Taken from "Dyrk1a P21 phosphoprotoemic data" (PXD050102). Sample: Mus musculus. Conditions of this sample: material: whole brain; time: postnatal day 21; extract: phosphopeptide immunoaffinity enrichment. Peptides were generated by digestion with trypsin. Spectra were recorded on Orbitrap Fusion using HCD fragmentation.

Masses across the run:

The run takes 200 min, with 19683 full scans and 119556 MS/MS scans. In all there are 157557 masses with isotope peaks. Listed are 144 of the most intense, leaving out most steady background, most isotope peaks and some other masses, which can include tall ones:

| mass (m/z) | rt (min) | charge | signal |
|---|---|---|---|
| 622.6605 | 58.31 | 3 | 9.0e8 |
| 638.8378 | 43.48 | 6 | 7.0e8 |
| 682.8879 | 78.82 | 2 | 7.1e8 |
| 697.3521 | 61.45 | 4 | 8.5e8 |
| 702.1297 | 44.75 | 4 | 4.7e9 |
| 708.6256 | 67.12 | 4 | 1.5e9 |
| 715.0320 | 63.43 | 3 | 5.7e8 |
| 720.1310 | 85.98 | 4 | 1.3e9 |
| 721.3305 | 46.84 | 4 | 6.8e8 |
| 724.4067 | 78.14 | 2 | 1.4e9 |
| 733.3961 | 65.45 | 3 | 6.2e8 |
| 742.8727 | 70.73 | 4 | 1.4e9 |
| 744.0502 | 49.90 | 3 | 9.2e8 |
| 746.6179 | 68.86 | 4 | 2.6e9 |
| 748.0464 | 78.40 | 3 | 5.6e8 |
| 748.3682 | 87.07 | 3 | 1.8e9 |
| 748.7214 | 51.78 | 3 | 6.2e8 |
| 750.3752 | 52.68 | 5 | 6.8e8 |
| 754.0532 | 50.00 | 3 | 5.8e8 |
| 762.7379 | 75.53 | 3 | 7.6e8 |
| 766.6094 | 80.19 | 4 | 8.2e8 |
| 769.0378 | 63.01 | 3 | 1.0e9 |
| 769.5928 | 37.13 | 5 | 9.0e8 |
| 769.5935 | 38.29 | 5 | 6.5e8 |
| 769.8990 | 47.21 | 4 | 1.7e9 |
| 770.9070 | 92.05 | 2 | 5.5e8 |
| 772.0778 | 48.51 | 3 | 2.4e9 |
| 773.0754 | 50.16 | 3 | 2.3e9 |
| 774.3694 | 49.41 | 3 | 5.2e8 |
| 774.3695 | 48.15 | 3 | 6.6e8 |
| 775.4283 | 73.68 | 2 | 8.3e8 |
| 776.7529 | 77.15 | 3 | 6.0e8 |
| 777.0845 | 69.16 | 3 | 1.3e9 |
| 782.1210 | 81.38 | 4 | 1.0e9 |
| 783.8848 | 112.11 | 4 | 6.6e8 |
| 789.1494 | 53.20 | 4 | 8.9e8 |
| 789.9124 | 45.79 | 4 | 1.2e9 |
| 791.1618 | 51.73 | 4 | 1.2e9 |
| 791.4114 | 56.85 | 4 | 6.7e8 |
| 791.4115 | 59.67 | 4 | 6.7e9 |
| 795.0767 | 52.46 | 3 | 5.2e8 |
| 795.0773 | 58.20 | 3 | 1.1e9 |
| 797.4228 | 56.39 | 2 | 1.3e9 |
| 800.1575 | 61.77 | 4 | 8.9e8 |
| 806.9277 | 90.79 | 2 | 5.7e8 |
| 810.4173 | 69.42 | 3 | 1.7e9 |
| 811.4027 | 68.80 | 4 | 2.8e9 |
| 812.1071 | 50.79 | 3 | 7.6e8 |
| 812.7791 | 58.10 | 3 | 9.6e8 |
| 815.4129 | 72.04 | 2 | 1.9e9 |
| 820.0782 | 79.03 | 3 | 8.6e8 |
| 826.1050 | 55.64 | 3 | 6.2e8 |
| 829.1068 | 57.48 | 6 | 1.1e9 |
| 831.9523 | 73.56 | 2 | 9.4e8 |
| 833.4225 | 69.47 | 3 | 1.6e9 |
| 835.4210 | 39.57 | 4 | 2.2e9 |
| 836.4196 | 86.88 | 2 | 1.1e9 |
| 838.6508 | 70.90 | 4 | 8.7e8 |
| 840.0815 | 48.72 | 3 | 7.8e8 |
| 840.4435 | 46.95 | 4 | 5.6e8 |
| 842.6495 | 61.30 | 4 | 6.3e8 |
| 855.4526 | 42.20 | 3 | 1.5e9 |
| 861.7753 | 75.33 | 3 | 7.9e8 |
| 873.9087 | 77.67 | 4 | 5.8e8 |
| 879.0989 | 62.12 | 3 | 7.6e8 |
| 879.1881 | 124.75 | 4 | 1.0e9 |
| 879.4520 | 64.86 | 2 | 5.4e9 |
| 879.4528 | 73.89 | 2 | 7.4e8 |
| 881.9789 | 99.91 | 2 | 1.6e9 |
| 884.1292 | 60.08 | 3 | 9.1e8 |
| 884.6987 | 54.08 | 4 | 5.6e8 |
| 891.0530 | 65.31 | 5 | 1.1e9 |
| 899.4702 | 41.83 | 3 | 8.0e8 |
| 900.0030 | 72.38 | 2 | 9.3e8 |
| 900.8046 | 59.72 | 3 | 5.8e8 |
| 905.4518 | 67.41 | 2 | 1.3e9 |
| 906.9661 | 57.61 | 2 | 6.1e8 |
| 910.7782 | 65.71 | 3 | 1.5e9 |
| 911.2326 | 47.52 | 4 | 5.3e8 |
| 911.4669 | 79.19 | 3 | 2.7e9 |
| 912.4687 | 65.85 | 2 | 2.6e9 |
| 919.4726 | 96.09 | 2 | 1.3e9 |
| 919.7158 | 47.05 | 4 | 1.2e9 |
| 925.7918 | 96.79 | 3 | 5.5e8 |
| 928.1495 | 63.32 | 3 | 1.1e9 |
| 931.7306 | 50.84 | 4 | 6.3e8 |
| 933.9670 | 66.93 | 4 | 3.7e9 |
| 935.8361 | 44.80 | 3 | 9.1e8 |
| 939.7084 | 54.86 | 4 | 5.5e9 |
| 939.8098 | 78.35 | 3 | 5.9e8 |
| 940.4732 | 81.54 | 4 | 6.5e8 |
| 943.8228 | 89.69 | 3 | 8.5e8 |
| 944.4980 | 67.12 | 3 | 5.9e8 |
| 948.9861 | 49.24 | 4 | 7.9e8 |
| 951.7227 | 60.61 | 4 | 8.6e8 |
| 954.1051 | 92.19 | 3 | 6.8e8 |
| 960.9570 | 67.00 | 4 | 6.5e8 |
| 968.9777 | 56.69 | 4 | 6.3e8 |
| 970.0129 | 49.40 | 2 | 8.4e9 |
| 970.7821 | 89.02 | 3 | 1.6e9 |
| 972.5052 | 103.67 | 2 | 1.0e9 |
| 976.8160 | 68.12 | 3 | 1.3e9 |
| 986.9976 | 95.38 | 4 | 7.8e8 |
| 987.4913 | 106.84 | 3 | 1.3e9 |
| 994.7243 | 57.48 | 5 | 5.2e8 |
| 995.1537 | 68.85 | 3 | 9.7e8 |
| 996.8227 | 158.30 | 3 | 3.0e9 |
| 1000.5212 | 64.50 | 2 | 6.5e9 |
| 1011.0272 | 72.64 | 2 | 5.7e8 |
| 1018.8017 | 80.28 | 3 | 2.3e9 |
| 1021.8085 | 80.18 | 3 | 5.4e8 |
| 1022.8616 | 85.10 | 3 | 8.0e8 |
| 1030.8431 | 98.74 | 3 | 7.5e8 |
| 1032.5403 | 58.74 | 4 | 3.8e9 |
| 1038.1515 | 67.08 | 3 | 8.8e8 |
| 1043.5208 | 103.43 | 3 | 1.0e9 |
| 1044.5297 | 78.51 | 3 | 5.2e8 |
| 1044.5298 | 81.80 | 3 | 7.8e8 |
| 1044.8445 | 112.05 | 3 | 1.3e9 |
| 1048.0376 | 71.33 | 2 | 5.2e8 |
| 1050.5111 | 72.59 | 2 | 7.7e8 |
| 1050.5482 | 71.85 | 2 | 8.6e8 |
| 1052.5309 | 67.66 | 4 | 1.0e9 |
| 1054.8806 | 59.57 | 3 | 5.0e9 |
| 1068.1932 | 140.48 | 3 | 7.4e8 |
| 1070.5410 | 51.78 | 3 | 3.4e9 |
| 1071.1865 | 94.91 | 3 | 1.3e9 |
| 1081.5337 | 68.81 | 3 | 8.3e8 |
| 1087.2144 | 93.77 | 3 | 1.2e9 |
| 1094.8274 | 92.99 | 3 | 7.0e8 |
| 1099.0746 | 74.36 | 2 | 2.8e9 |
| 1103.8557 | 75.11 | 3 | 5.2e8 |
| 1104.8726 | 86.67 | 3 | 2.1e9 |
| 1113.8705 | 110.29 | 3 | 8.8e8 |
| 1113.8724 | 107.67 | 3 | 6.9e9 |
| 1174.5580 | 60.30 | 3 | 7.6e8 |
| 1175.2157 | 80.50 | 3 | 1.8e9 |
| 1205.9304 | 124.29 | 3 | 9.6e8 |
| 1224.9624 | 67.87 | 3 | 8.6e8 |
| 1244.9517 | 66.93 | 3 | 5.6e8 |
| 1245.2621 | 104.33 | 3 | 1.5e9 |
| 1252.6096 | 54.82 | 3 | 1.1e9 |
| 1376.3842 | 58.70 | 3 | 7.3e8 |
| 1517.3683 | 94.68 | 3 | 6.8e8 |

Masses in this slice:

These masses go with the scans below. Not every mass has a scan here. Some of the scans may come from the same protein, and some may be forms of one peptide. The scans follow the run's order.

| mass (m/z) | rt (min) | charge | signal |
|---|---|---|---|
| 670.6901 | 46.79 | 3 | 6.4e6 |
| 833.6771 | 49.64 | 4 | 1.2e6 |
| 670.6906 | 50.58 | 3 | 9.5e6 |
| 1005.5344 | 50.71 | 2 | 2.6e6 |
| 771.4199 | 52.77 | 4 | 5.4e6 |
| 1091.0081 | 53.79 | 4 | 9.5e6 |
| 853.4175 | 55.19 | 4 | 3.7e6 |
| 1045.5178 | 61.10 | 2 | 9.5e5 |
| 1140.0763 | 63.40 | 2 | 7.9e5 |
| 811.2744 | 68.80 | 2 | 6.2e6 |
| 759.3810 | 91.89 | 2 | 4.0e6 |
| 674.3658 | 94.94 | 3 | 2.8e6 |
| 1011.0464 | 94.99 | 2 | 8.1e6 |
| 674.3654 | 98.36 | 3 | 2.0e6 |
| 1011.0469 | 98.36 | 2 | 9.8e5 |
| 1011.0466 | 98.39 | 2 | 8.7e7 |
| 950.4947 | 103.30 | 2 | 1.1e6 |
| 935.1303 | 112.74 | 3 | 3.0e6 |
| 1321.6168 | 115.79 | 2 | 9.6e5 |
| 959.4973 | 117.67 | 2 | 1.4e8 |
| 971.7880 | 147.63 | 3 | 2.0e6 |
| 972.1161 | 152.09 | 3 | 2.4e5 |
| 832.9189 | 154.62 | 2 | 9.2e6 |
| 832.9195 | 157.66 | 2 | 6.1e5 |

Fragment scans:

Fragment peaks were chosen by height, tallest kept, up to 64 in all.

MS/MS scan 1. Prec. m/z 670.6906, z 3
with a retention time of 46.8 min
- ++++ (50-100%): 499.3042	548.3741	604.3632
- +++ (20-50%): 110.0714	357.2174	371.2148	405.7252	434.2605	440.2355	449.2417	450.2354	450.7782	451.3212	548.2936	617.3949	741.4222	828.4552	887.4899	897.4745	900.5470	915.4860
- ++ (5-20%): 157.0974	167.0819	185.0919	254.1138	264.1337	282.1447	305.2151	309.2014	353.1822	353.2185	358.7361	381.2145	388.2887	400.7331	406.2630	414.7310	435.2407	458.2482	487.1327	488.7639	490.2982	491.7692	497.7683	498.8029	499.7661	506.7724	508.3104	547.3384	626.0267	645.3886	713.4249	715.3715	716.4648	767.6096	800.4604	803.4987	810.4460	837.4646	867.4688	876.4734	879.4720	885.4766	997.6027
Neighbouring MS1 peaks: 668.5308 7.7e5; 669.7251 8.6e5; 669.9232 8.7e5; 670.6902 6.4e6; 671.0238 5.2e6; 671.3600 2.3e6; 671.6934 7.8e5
Fragment matches: 451.3212 (y1+) | 548.3741 (y2+) | 715.3715 (y3+) | 499.7661 (y6++) | 548.2936 (y7++) | 434.2605 (b1+) | 547.3384 (b2+) | 604.3632 (b3+) | 741.4222 (b4+) | 371.2148 (b4++) | 828.4552 (b5+) | 414.7310 (b5++) | 915.4860 (b6+) | 458.2482 (b6++) | 506.7724 (b7++) | 617.3949 (y3-H3PO4+) | 309.2014 (y3-H3PO4++) | 716.4648 (y4-H3PO4+) | 358.7361 (y4-H3PO4++) | 803.4987 (y5-H3PO4+) | 900.5470 (y6-H3PO4+) | 450.7782 (y6-H3PO4++) | 997.6027 (y7-H3PO4+) | 499.3042 (y7-H3PO4++) | 810.4460 (b5-H2O+) | 405.7252 (b5-H2O++) | 897.4745 (b6-H2O+) | 449.2417 (b6-H2O++) | 497.7683 (b7-H2O++) | 406.2630 (a1+) | 713.4249 (a4+) | 800.4604 (a5+) | 887.4899 (a6+) | 157.0974 (SP-CO internal) | 167.0819 (SP-H2O internal) | 185.0919 (SP internal) | 264.1337 (SPP-H2O internal) | 282.1447 (SPP internal) | 381.2145 (PPSV internal) | 110.0714 (imm(H)) | 305.2151 (whole tag)
Peptide matches: {"[TMTpro]-EIGHSSPPSVS[Phospho]PK[TMTpro]": "99%"}
From: Lysosomal cholesterol signaling protein (Gpr155, A2AWR3)

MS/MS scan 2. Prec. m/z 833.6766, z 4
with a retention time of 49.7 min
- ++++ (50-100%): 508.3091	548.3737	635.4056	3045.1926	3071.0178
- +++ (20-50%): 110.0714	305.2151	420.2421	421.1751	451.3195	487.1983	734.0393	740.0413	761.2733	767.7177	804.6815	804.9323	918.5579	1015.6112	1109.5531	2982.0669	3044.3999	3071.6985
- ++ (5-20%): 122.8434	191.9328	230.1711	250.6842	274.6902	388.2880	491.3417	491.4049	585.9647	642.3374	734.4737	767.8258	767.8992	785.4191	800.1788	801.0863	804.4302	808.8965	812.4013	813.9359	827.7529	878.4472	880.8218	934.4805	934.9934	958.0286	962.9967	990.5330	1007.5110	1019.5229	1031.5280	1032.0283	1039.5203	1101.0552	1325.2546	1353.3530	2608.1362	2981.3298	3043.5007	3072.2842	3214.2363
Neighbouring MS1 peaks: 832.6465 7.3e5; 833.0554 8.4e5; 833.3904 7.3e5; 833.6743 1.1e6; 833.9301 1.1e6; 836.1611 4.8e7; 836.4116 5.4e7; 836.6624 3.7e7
Fragment matches: 451.3195 (y1+) | 548.3737 (y2+) | 274.6902 (y2++) | 635.4056 (y3+) | 734.4737 (y4+) | 918.5579 (y6+) | 1015.6112 (y7+) | 508.3091 (y7++) | 420.2421 (b1+) | 934.4805 (b10++) | 962.9967 (b11++) | 642.3374 (b11+++) | 1031.5280 (b12++) | 1109.5531 (b14-H3PO4++) | 110.0714 (imm(H)) | 305.2151 (whole tag) | 1032.0283 (b12++ iso1)
Peptide matches: {"[TMTpro]-DHQEESYK[TMTpro]EIGHSS[Phospho]PPSVSPK[TMTpro] as its M+1 isotope": "85%", "[TMTpro]-DHQEESYK[TMTpro]EIGHS[Phospho]SPPSVSPK[TMTpro] as its M+1 isotope": "10%"}
The fragments leave the site open.
From: Lysosomal cholesterol signaling protein (Gpr155, A2AWR3)

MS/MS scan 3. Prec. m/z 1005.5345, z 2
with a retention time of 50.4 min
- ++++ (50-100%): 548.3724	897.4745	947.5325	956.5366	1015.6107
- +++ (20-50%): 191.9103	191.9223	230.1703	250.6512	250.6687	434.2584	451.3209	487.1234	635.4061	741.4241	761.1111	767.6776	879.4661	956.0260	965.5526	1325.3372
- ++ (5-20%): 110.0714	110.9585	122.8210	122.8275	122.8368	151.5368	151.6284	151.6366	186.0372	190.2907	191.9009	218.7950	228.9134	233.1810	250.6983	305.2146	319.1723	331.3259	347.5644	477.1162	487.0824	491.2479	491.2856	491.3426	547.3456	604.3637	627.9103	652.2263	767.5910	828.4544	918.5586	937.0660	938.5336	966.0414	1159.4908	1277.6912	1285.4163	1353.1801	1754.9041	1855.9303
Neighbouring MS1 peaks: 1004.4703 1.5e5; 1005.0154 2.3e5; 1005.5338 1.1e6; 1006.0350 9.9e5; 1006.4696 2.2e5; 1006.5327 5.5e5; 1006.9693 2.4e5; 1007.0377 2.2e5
The same neutral mass as scan 1, at another charge, but 4 min later. A modification may sit on another residue here, which would move the fragments between the two sites. Shared peaks include scan 1's b1+, b2+, b3+, b4+, b5+, y1+ and y2+.
Fragment matches: 451.3209 (y1+) | 548.3724 (y2+) | 635.4061 (y3+) | 918.5586 (y6+) | 1015.6107 (y7+) | 434.2584 (b1+) | 547.3456 (b2+) | 604.3637 (b3+) | 741.4241 (b4+) | 828.4544 (b5+) | 897.4745 (b6-H3PO4+) | 1277.6912 (b10-H3PO4+) | 956.5366 (precursor-H3PO4++) | 110.0714 (imm(H)) | 305.2146 (whole tag)
Peptide matches: {"[TMTpro]-EIGHSS[Phospho]PPSVSPK[TMTpro]": "98%"}
From: Lysosomal cholesterol signaling protein (Gpr155, A2AWR3)

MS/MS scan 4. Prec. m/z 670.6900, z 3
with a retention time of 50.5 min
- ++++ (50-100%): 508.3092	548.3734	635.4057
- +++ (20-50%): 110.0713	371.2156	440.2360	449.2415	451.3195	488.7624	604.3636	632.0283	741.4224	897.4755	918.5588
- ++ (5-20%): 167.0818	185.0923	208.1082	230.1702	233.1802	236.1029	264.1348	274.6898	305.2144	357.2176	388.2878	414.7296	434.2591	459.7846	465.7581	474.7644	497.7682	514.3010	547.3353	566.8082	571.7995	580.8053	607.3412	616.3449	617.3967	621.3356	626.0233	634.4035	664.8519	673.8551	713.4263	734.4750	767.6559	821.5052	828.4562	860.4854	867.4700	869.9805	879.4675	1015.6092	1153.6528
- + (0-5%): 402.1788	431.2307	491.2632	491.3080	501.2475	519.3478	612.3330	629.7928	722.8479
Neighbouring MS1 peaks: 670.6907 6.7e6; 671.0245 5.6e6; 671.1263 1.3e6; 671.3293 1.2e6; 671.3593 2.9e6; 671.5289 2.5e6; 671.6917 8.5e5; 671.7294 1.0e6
Same precursor as scan 1, but 4 min later. A modification may sit on another residue here, which would move the fragments between the two sites. Shared peaks include that scan's b2+, b3+, b4+, b4++, b5+, b5++, y1+ and y2+.
Fragment matches: 451.3195 (y1+) | 548.3734 (y2+) | 274.6898 (y2++) | 635.4057 (y3+) | 734.4750 (y4+) | 821.5052 (y5+) | 918.5588 (y6+) | 459.7846 (y6++) | 1015.6092 (y7+) | 508.3092 (y7++) | 434.2591 (b1+) | 547.3353 (b2+) | 604.3636 (b3+) | 741.4224 (b4+) | 371.2156 (b4++) | 828.4562 (b5+) | 414.7296 (b5++) | 617.3967 (y3-H2O+) | 897.4755 (b6-H3PO4+) | 449.2415 (b6-H3PO4++) | 497.7682 (b7-H3PO4++) | 629.7928 (b9-H2O++) | 722.8479 (b11-H2O++) | 519.3478 (a2+) | 713.4263 (a4+) | 167.0818 (PS-H2O internal) | 185.0923 (PS internal) | 110.0713 (imm(H)) | 305.2144 (whole tag)
Peptide matches: {"[TMTpro]-EIGHSS[Phospho]PPSVSPK[TMTpro]": "99%"}
From: Lysosomal cholesterol signaling protein (Gpr155, A2AWR3)

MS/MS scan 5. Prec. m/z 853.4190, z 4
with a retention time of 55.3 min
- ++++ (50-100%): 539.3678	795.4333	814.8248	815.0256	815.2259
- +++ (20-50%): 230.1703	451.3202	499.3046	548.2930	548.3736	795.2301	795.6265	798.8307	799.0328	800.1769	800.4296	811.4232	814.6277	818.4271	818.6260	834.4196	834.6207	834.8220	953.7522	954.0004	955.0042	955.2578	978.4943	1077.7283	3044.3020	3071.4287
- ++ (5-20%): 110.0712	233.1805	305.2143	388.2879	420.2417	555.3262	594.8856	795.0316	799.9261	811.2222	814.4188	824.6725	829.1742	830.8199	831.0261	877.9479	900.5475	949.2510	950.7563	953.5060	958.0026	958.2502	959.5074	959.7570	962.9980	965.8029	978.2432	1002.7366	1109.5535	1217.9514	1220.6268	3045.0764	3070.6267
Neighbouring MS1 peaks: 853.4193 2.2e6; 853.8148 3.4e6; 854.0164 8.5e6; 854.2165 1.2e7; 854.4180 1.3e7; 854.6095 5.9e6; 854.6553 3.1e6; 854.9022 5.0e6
Compared with scan 1, this peptide measures about 1400.60 Da heavier. The peaks in common include that scan's y1+, y2+ and y7++.
Fragment matches: 451.3202 (y1+) | 548.3736 (y2+) | 548.2930 (y7++) | 1109.5535 (y14++) | 420.2417 (b1+) | 877.9479 (b9++) | 962.9980 (b11++) | 900.5475 (y6-H3PO4+) | 499.3046 (y7-H3PO4++) | 954.0004 (b11-H2O++) | 110.0712 (imm(H)) | 305.2143 (whole tag)
Peptide matches: {"[TMTpro]-DHQEESYK[TMTpro]EIGHSS[Phospho]PPSVS[Phospho]PK[TMTpro]": "70%", "[TMTpro]-DHQEESYK[TMTpro]EIGHS[Phospho]SPPSVS[Phospho]PK[TMTpro]": "10%", "[TMTpro]-DHQEESYK[TMTpro]EIGHSS[Phospho]PPS[Phospho]VSPK[TMTpro]": "5%"}
The fragments leave the site open.
From: Lysosomal cholesterol signaling protein (Gpr155, A2AWR3)

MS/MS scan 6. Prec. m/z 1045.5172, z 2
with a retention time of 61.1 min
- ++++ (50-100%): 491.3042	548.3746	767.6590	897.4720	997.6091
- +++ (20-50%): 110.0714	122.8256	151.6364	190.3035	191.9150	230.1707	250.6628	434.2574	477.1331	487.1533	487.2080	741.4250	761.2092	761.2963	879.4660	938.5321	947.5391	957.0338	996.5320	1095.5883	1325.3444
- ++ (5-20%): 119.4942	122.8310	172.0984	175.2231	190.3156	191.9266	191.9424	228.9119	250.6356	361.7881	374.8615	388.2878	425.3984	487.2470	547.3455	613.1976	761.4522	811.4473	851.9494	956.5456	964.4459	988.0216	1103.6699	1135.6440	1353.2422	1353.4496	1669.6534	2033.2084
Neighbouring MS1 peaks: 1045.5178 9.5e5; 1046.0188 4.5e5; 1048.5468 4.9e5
Relative to scan 3, this peptide measures about 79.97 Da heavier. Recurring here: scan 3's b1+, b2+, b4+ and y2+. Moved by the same mass: scan 3's y7+ to 1095.5883.
Fragment matches: 548.3746 (y2+) | 1095.5883 (y7+) | 434.2574 (b1+) | 547.3455 (b2+) | 741.4250 (b4+) | 997.6091 (y7-H3PO4+) | 897.4720 (b6-H3PO4+) | 996.5320 (precursor-H3PO4++) | 110.0714 (imm(H))
Peptide matches: {"[TMTpro]-EIGHSS[Phospho]PPSVS[Phospho]PK[TMTpro]": "80%", "[TMTpro]-EIGHS[Phospho]SPPSVS[Phospho]PK[TMTpro]": "5%"}
The fragments leave the site open.
From: Lysosomal cholesterol signaling protein (Gpr155, A2AWR3)

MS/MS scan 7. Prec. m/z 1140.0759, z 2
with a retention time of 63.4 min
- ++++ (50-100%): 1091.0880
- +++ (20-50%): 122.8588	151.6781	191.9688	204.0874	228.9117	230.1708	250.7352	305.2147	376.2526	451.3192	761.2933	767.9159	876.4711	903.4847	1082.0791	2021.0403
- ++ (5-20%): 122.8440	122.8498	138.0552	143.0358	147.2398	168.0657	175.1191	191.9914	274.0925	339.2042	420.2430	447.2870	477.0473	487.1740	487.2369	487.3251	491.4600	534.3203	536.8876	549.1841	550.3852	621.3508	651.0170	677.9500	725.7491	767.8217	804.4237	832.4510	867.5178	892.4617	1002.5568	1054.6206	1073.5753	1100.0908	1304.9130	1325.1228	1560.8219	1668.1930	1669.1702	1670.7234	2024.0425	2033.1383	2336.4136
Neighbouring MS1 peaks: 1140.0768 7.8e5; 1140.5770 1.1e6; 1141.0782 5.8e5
Fragment matches: 451.3192 (y1+) | 550.3852 (y2+) | 867.5178 (y5+) | 376.2526 (b1+) | 447.2870 (b2+) | 534.3203 (b3+) | 621.3508 (b4+) | 832.4510 (b6+) | 1560.8219 (y12-H3PO4+) | 1091.0880 (precursor-H3PO4++) | 305.2147 (whole tag)
Peptide matches: {"[TMTpro]-AASSPNLS[Phospho]NGETESVK[TMTpro]": "95%"}
From: Mitogen-activated protein kinase kinase kinase kinase 4 (Map4k4, P97820)

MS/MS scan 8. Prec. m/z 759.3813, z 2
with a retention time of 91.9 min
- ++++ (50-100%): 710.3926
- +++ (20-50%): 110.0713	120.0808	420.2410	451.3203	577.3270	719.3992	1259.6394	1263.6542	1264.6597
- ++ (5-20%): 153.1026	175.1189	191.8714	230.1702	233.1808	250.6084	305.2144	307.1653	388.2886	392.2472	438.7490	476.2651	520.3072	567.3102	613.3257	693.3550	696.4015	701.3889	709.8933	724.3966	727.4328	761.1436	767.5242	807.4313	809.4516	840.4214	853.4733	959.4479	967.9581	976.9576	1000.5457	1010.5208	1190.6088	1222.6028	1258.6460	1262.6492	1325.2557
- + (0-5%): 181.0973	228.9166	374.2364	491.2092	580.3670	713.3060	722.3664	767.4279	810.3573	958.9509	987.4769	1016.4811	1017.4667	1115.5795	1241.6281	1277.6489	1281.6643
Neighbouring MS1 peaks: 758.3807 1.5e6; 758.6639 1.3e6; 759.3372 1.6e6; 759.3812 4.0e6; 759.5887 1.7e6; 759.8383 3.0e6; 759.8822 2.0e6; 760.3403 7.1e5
Fragment matches: 451.3203 (y1+) | 580.3670 (y2+) | 727.4328 (y3+) | 420.2410 (b1+) | 567.3102 (b2+) | 853.4733 (y5-H3PO4+) | 1000.5457 (y6-H3PO4+) | 693.3550 (b4-H3PO4+) | 840.4214 (b5-H3PO4+) | 392.2472 (a1+) | 710.3926 (precursor-H3PO4++) | 120.0808 (imm(F)) | 305.2144 (whole tag)
Peptide matches: {"[TMTpro]-DFGS[Phospho]FEK[TMTpro]": "65%"}
From: Superoxide dismutase [Mn], mitochondrial (Sod2, P09671), if the peptide is right

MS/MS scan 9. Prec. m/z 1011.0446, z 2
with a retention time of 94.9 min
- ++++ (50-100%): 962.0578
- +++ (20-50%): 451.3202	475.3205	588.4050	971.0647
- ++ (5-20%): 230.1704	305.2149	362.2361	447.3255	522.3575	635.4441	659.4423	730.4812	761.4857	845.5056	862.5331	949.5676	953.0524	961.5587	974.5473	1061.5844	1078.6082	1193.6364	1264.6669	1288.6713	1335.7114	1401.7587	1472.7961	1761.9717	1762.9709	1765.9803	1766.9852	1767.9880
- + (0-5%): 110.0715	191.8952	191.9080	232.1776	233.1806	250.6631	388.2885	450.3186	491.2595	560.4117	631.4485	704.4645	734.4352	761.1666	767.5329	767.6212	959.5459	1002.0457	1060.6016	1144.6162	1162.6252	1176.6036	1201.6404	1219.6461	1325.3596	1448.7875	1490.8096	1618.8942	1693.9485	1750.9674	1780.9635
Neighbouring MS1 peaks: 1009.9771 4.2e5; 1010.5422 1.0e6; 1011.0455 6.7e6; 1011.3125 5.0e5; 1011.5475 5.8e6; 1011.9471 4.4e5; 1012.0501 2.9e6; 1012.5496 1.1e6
Fragment matches: 451.3202 (y1+) | 522.3575 (y2+) | 635.4441 (y3+) | 362.2361 (b1+) | 475.3205 (b2+) | 588.4050 (b3+) | 659.4423 (b4+) | 730.4812 (b5+) | 845.5056 (b6+) | 974.5473 (b7+) | 1061.5844 (b8+) | 1162.6252 (b9+) | 1219.6461 (b10+) | 704.4645 (y4-H3PO4+) | 761.4857 (y5-H3PO4+) | 862.5331 (y6-H3PO4+) | 949.5676 (y7-H3PO4+) | 1078.6082 (y8-H3PO4+) | 1193.6364 (y9-H3PO4+) | 1264.6669 (y10-H3PO4+) | 1335.7114 (y11-H3PO4+) | 1448.7875 (y12-H3PO4+) | 1144.6162 (b9-H2O+) | 1201.6404 (b10-H2O+) | 1288.6713 (b11-H3PO4+) | 1401.7587 (b12-H3PO4+) | 1472.7961 (b13-H3PO4+) | 447.3255 (a2+) | 560.4117 (a3+) | 631.4485 (a4+) | 962.0578 (precursor-H3PO4++) | 1002.0457 (precursor-H2O++) | 305.2149 (whole tag)
Peptide matches: {"[TMTpro]-GILAADESTGS[Phospho]IAK[TMTpro]": "99%"}
From: Fructose-bisphosphate aldolase A (Aldoa, P05064)

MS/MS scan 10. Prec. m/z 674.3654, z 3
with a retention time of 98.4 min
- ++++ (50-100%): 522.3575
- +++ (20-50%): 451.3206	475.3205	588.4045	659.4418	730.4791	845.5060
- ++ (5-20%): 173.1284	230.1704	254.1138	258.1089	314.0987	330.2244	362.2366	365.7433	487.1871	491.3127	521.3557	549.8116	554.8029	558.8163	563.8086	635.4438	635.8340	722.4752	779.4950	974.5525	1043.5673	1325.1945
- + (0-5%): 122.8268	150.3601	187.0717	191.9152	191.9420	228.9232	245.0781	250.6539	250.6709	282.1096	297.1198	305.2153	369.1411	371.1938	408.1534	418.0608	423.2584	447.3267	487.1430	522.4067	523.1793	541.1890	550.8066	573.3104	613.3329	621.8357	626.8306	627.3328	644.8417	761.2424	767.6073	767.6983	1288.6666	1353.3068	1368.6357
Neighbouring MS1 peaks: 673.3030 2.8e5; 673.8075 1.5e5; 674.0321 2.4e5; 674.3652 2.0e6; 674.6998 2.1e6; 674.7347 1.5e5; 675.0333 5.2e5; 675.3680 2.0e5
Same neutral mass as scan 9, at another charge, but 3 min later. A modification may sit on another residue here, which would move the fragments between the two sites. Recurring here: that scan's b3+, b4+, b5+, b6+, b7+, y1+, y2+ and y3+.
Fragment matches: 451.3206 (y1+) | 522.3575 (y2+) | 635.4438 (y3+) | 722.4752 (y4+) | 779.4950 (y5+) | 362.2366 (b1+) | 475.3205 (b2+) | 588.4045 (b3+) | 659.4418 (b4+) | 730.4791 (b5+) | 845.5060 (b6+) | 974.5525 (b7+) | 1043.5673 (b8-H3PO4+) | 1288.6666 (b11-H3PO4+) | 1368.6357 (b11-H2O+) | 447.3267 (a2+) | 187.0717 (AD internal) | 245.0781 (DE internal) | 258.1089 (AAD internal) | 371.1938 (LAAD internal) | 305.2153 (whole tag)
Peptide matches: {"[TMTpro]-GILAADES[Phospho]TGSIAK[TMTpro]": "90%", "[TMTpro]-GILAADEST[Phospho]GSIAK[TMTpro]": "5%"}
The fragments leave the site open.
From: Fructose-bisphosphate aldolase A (Aldoa, P05064)

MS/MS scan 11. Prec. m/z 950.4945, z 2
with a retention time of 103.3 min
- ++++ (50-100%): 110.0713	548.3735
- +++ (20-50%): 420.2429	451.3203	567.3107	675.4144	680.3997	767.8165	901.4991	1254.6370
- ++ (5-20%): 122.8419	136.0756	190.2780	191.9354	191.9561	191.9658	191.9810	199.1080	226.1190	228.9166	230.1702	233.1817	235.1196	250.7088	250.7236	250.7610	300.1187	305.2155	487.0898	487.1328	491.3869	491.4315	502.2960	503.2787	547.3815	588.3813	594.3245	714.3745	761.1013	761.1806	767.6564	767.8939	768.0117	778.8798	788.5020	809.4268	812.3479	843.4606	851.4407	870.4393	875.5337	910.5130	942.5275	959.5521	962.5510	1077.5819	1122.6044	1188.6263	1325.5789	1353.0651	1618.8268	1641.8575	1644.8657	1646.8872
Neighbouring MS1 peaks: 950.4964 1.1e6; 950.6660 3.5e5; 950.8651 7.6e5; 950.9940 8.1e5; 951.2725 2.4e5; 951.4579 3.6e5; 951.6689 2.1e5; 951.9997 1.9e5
Fragment matches: 451.3203 (y1+) | 548.3735 (y2+) | 420.2429 (b1+) | 567.3107 (b2+) | 680.3997 (b3+) | 843.4606 (b4+) | 942.5275 (b5+) | 959.5521 (y6-H3PO4+) | 1122.6044 (y7-H3PO4+) | 1254.6370 (b8-H3PO4+) | 901.4991 (precursor-H3PO4++) | 136.0756 (imm(Y)) | 305.2155 (whole tag)
Peptide matches: {"[TMTpro]-DFIYVS[Phospho]QDPK[TMTpro]": "99%"}
From: Trifunctional enzyme subunit beta, mitochondrial (Hadhb, Q99JY0)

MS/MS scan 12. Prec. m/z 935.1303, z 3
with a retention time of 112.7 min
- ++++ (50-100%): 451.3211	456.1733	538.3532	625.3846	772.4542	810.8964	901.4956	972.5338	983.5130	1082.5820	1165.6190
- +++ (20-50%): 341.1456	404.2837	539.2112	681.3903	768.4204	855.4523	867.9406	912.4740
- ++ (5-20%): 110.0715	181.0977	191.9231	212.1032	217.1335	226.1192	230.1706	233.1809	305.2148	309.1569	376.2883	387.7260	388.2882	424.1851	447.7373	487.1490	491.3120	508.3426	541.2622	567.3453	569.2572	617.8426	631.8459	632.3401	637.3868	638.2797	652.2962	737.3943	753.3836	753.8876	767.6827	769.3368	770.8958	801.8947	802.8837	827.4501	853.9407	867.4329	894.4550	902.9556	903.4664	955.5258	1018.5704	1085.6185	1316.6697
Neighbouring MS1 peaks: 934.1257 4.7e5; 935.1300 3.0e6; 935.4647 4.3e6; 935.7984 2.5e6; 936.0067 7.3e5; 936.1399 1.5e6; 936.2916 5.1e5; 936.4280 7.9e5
Fragment matches: 451.3211 (y1+) | 538.3532 (y2+) | 625.3846 (y3+) | 772.4542 (y4+) | 901.4956 (y5+) | 972.5338 (y6+) | 1085.6185 (y7+) | 770.8958 (y11++) | 404.2837 (b1+) | 567.3453 (b2+) | 681.3903 (b3+) | 768.4204 (b4+) | 855.4523 (b5+) | 912.4740 (b6+) | 983.5130 (b7+) | 1082.5820 (b8+) | 1165.6190 (b9-H3PO4+) | 376.2883 (a1+) | 226.1192 (PQ internal) | 341.1456 (PQD internal) | 456.1733 (PQDD internal) | 569.2572 (PQDDL internal) | 305.2148 (whole tag)
Peptide matches: {"[TMTpro]-VYNSSGAVT[Phospho]PQDDLAEFSSK[TMTpro]": "99%"}
From: Netrin receptor UNC5C (Unc5c, O08747)

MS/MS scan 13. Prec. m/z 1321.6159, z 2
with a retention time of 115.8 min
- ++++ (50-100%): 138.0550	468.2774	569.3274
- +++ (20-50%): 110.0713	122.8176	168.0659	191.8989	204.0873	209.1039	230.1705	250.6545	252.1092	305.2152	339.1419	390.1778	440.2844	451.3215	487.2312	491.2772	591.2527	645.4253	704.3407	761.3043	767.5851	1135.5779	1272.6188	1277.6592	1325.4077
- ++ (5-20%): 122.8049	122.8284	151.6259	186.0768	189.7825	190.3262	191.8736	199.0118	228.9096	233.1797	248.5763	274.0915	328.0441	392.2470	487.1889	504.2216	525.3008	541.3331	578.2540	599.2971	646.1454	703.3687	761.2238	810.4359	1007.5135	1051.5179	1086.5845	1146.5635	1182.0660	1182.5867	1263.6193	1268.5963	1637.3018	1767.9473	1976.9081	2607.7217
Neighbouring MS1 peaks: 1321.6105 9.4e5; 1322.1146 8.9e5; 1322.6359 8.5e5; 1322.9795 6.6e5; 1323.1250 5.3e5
Fragment matches: 390.1778 (y3+) | 504.2216 (y4+) | 591.2527 (y5+) | 704.3407 (y6+) | 1051.5179 (y9+) | 468.2774 (b1+) | 569.3274 (b2+) | 810.4359 (b5+) | 487.1889 (y4-NH3+) | 1007.5135 (b7-H3PO4+) | 1135.5779 (b9-H3PO4+) | 1277.6592 (b11-H3PO4+) | 1146.5635 (b20-H3PO4++) | 440.2844 (a1+) | 541.3331 (a2+) | 1272.6188 (precursor-H3PO4++) | 339.1419 (SNH internal) | 110.0713 (imm(H)) | 305.2152 (whole tag)
Peptide matches: {"[TMTpro]-YTPSGQS[Phospho]GAAASESLFISNHAY": "95%"}
From: Fructose-bisphosphate aldolase A (Aldoa, P05064)

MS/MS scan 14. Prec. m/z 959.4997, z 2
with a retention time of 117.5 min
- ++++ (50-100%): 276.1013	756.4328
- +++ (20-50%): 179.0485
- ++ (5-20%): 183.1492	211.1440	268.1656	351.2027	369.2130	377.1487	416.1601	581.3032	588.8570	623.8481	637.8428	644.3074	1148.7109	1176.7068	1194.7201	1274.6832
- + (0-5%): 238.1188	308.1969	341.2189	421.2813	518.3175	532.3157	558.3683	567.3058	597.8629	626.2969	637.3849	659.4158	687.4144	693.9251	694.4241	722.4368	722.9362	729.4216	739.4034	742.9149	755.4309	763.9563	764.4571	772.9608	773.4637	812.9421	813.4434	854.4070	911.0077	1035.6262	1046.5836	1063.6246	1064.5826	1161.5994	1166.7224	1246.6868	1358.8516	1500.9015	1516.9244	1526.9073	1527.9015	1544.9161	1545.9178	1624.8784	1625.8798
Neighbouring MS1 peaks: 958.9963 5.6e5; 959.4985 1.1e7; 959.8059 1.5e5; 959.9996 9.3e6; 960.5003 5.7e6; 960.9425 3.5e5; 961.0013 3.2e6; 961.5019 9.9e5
Fragment matches: 179.0485 (y1+) | 276.1013 (y2+) | 377.1487 (y3+) | 644.3074 (y6+) | 1064.5826 (y10+) | 558.3683 (b2+) | 687.4144 (b3+) | 854.4070 (b4+) | 1161.5994 (b7+) | 581.3032 (b7++) | 1274.6832 (b8+) | 637.8428 (b8++) | 742.9149 (b10++) | 416.1601 (y4-H2O+) | 626.2969 (y6-H2O+) | 756.4328 (b4-H3PO4+) | 1063.6246 (b7-H3PO4+) | 532.3157 (b7-H3PO4++) | 1176.7068 (b8-H3PO4+) | 588.8570 (b8-H3PO4++) | 637.3849 (b9-H3PO4++) | 693.9251 (b10-H3PO4++) | 722.4368 (b11-H3PO4++) | 1544.9161 (b12-H3PO4+) | 1624.8784 (b12-H2O+) | 772.9608 (b12-H3PO4++) | 812.9421 (b12-H2O++) | 659.4158 (a3+) | 1246.6868 (a8+) | 183.1492 (PL-CO internal) | 211.1440 (PL internal) | 268.1656 (PLG internal) | 308.1969 (PPL internal) | 369.2130 (PLGT internal) | 421.2813 (PPLL internal) | 694.4241 (b10-H3PO4++ iso1) | 722.9362 (b11-H3PO4++ iso1) | 773.4637 (b12-H3PO4++ iso1) | 813.4434 (b12-H2O++ iso1) | 1545.9178 (b12-H3PO4+ iso1) | 1625.8798 (b12-H2O+ iso1)
Peptide matches: {"[TMTpro]-PRES[Phospho]PPLLPLGTPC[Carbamidomethyl]": "99%"}
From: G-protein coupled receptor 37-like 1 (Gpr37l1, Q99JG2)

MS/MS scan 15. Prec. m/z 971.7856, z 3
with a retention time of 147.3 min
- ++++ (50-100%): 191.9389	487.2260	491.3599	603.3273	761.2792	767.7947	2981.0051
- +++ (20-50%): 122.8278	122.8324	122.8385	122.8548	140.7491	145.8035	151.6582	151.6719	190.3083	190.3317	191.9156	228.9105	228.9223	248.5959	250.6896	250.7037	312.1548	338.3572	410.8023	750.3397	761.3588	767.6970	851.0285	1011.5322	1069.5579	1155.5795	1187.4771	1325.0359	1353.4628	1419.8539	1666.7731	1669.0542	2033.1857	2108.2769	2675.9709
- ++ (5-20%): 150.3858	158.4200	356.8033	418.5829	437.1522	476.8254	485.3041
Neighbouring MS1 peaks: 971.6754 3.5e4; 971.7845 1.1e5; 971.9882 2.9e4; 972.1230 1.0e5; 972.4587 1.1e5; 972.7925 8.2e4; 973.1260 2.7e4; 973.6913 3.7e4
Fragment matches: 603.3273 (y5+) | 1011.5322 (y9+) | 1155.5795 (y11+) | 1187.4771 (b7+) | 750.3397 (b4-H3PO4+)
Peptide matches: {"[TMTpro]-TC[Carbamidomethyl]DS[Phospho]PQNPVDFISGPVPDSPFPR": "45%", "[TMTpro]-T[Phospho]C[Carbamidomethyl]DSPQNPVDFISGPVPDSPFPR": "15%"}
The fragments leave the site open.
From: Ubiquitin carboxyl-terminal hydrolase 10 (Usp10, P52479), if the peptide is right

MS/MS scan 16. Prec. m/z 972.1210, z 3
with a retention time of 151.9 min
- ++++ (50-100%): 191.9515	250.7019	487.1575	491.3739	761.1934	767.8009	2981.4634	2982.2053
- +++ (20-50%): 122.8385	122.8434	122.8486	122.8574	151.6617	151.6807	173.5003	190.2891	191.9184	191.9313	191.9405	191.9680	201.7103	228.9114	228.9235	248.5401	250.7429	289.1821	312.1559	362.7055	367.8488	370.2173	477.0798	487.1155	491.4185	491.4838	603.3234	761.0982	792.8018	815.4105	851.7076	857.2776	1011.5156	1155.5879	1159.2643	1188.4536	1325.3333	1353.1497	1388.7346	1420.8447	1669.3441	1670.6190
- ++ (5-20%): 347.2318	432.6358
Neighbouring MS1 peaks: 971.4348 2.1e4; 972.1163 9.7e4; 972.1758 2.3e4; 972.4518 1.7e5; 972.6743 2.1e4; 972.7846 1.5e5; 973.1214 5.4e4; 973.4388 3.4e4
Fragment matches: 603.3234 (y5+) | 815.4105 (y7+) | 1011.5156 (y9+) | 1155.5879 (y11+)
Peptide matches: {"[TMTpro]-TC[Carbamidomethyl]DS[Phospho]PQNPVDFISGPVPDSPFPR as its M+1 isotope": "45%", "[TMTpro]-T[Phospho]C[Carbamidomethyl]DSPQN[Deamidated]PVDFISGPVPDSPFPR": "10%"}
From: Ubiquitin carboxyl-terminal hydrolase 10 (Usp10, P52479), if the peptide is right

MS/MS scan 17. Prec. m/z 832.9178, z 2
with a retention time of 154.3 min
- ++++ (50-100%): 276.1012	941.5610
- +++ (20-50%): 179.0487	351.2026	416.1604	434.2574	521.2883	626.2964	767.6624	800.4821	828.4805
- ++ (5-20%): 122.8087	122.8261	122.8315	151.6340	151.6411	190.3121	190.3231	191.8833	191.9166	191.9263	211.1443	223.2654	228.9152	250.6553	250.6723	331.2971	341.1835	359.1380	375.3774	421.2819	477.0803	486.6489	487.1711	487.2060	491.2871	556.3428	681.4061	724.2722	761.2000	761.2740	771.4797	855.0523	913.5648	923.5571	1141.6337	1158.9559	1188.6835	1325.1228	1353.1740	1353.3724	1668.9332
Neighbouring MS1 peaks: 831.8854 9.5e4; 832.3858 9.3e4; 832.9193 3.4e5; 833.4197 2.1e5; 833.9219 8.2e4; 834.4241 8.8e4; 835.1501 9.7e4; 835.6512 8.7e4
Against scan 14, the neutral mass is about 253.16 Da lighter. Shared peaks include that scan's y1+ and y2+. Moved by the same mass: scan 14's b3+ to 434.2574 (b1+ here).
Fragment matches: 179.0487 (y1+) | 276.1012 (y2+) | 724.2722 (y6+) | 434.2574 (b1+) | 521.2883 (b2+) | 828.4805 (b5+) | 941.5610 (b6+) | 359.1380 (y3-H3PO4+) | 416.1604 (y4-H3PO4+) | 626.2964 (y6-H3PO4+) | 923.5571 (b6-H2O+) | 800.4821 (a5+) | 913.5648 (a6+) | 211.1443 (PL internal) | 421.2819 (PPLL internal)
Peptide matches: {"[TMTpro]-ESPPLLPLGT[Phospho]PC[Carbamidomethyl]": "99%"}
From: G-protein coupled receptor 37-like 1 (Gpr37l1, Q99JG2)

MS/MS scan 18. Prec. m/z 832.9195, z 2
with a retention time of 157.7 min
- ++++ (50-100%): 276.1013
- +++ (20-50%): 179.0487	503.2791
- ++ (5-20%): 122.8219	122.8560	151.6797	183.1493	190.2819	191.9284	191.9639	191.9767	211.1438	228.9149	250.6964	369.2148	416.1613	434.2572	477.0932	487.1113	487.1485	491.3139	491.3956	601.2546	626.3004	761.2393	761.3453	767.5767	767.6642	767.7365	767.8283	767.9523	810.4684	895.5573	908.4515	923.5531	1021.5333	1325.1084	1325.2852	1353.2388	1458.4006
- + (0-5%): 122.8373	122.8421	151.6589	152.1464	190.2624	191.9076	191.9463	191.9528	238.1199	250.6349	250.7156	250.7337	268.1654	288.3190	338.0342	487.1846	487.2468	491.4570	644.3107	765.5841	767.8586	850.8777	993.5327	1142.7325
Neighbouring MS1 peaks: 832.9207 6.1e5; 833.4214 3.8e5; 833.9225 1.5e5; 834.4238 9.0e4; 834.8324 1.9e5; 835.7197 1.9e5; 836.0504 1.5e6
Same precursor as scan 17, but 3 min later. A modification may sit on another residue here, which would move the fragments between the two sites. Recurring here: that scan's b1+, y1+ and y2+.
Fragment matches: 179.0487 (y1+) | 276.1013 (y2+) | 644.3107 (y6+) | 434.2572 (b1+) | 601.2546 (b2+) | 908.4515 (b5+) | 1021.5333 (b6+) | 416.1613 (y4-H2O+) | 626.3004 (y6-H2O+) | 503.2791 (b2-H3PO4+) | 810.4684 (b5-H3PO4+) | 923.5531 (b6-H3PO4+) | 993.5327 (a6+) | 183.1493 (PL-CO internal) | 211.1438 (PL internal) | 268.1654 (PLG internal) | 369.2148 (PLGT internal)
Peptide matches: {"[TMTpro]-ES[Phospho]PPLLPLGTPC[Carbamidomethyl]": "99%"}
From: G-protein coupled receptor 37-like 1 (Gpr37l1, Q99JG2)

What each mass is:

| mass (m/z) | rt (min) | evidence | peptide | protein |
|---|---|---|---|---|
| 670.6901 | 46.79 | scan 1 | [TMTpro]-EIGHSSPPSVS[Phospho]PK[TMTpro] | Gpr155 |
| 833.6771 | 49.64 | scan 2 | [TMTpro]-DHQEESYK[TMTpro]EIGHSS[Phospho]PPSVSPK[TMTpro] as its M+1 isotope (site uncertain) | Gpr155 |
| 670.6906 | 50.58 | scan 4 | [TMTpro]-EIGHSS[Phospho]PPSVSPK[TMTpro] | Gpr155 |
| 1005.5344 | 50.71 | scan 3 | [TMTpro]-EIGHSS[Phospho]PPSVSPK[TMTpro] | Gpr155 |
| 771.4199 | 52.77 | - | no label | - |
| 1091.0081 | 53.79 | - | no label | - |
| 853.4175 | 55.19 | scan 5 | [TMTpro]-DHQEESYK[TMTpro]EIGHSS[Phospho]PPSVS[Phospho]PK[TMTpro] (site uncertain) | Gpr155 |
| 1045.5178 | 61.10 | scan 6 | [TMTpro]-EIGHSS[Phospho]PPSVS[Phospho]PK[TMTpro] (site uncertain) | Gpr155 |
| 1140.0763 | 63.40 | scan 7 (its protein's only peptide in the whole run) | [TMTpro]-AASSPNLS[Phospho]NGETESVK[TMTpro] | Map4k4 (rests on one peptide) |
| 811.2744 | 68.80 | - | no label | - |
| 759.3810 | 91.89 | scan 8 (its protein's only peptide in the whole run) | [TMTpro]-DFGS[Phospho]FEK[TMTpro] (uncertain) | Sod2, if the peptide is right (rests on one peptide) |
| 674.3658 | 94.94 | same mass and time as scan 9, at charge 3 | [TMTpro]-GILAADESTGS[Phospho]IAK[TMTpro] | Aldoa |
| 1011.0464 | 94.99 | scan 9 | [TMTpro]-GILAADESTGS[Phospho]IAK[TMTpro] | Aldoa |
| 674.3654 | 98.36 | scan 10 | [TMTpro]-GILAADES[Phospho]TGSIAK[TMTpro] (site uncertain) | Aldoa |
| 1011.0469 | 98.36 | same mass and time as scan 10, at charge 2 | [TMTpro]-GILAADES[Phospho]TGSIAK[TMTpro] (site uncertain) | Aldoa |
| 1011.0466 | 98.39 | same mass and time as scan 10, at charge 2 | [TMTpro]-GILAADES[Phospho]TGSIAK[TMTpro] (site uncertain) | Aldoa |
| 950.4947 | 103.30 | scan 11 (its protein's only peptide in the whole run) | [TMTpro]-DFIYVS[Phospho]QDPK[TMTpro] | Hadhb (rests on one peptide) |
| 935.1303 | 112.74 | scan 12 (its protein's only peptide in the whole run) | [TMTpro]-VYNSSGAVT[Phospho]PQDDLAEFSSK[TMTpro] | Unc5c (rests on one peptide) |
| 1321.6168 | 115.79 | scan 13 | [TMTpro]-YTPSGQS[Phospho]GAAASESLFISNHAY | Aldoa |
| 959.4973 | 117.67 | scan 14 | [TMTpro]-PRES[Phospho]PPLLPLGTPC[Carbamidomethyl] | Gpr37l1 |
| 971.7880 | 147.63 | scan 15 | [TMTpro]-TC[Carbamidomethyl]DS[Phospho]PQNPVDFISGPVPDSPFPR (only a guess) | Usp10, if the peptide is right |
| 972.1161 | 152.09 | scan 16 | [TMTpro]-TC[Carbamidomethyl]DS[Phospho]PQNPVDFISGPVPDSPFPR as its M+1 isotope (only a guess) | Usp10, if the peptide is right |
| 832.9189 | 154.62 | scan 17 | [TMTpro]-ESPPLLPLGT[Phospho]PC[Carbamidomethyl] | Gpr37l1 |
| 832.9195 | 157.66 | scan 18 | [TMTpro]-ES[Phospho]PPLLPLGTPC[Carbamidomethyl] | Gpr37l1 |

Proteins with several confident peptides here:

- Scans 1, 2, 3, 4, 5 and 6: 2 peptides of Lysosomal cholesterol signaling protein (Gpr155, A2AWR3). These scans cover residues 847-867 of its 868 residues.
- Scans 9, 10 and 13: 2 peptides of Fructose-bisphosphate aldolase A (Aldoa, P05064). These scans cover residues 29-42 and 343-364 of its 364 residues.
- Scans 14, 17 and 18: 2 peptides of G-protein coupled receptor 37-like 1 (Gpr37l1, Q99JG2). These scans cover residues 468-481 of its 481 residues.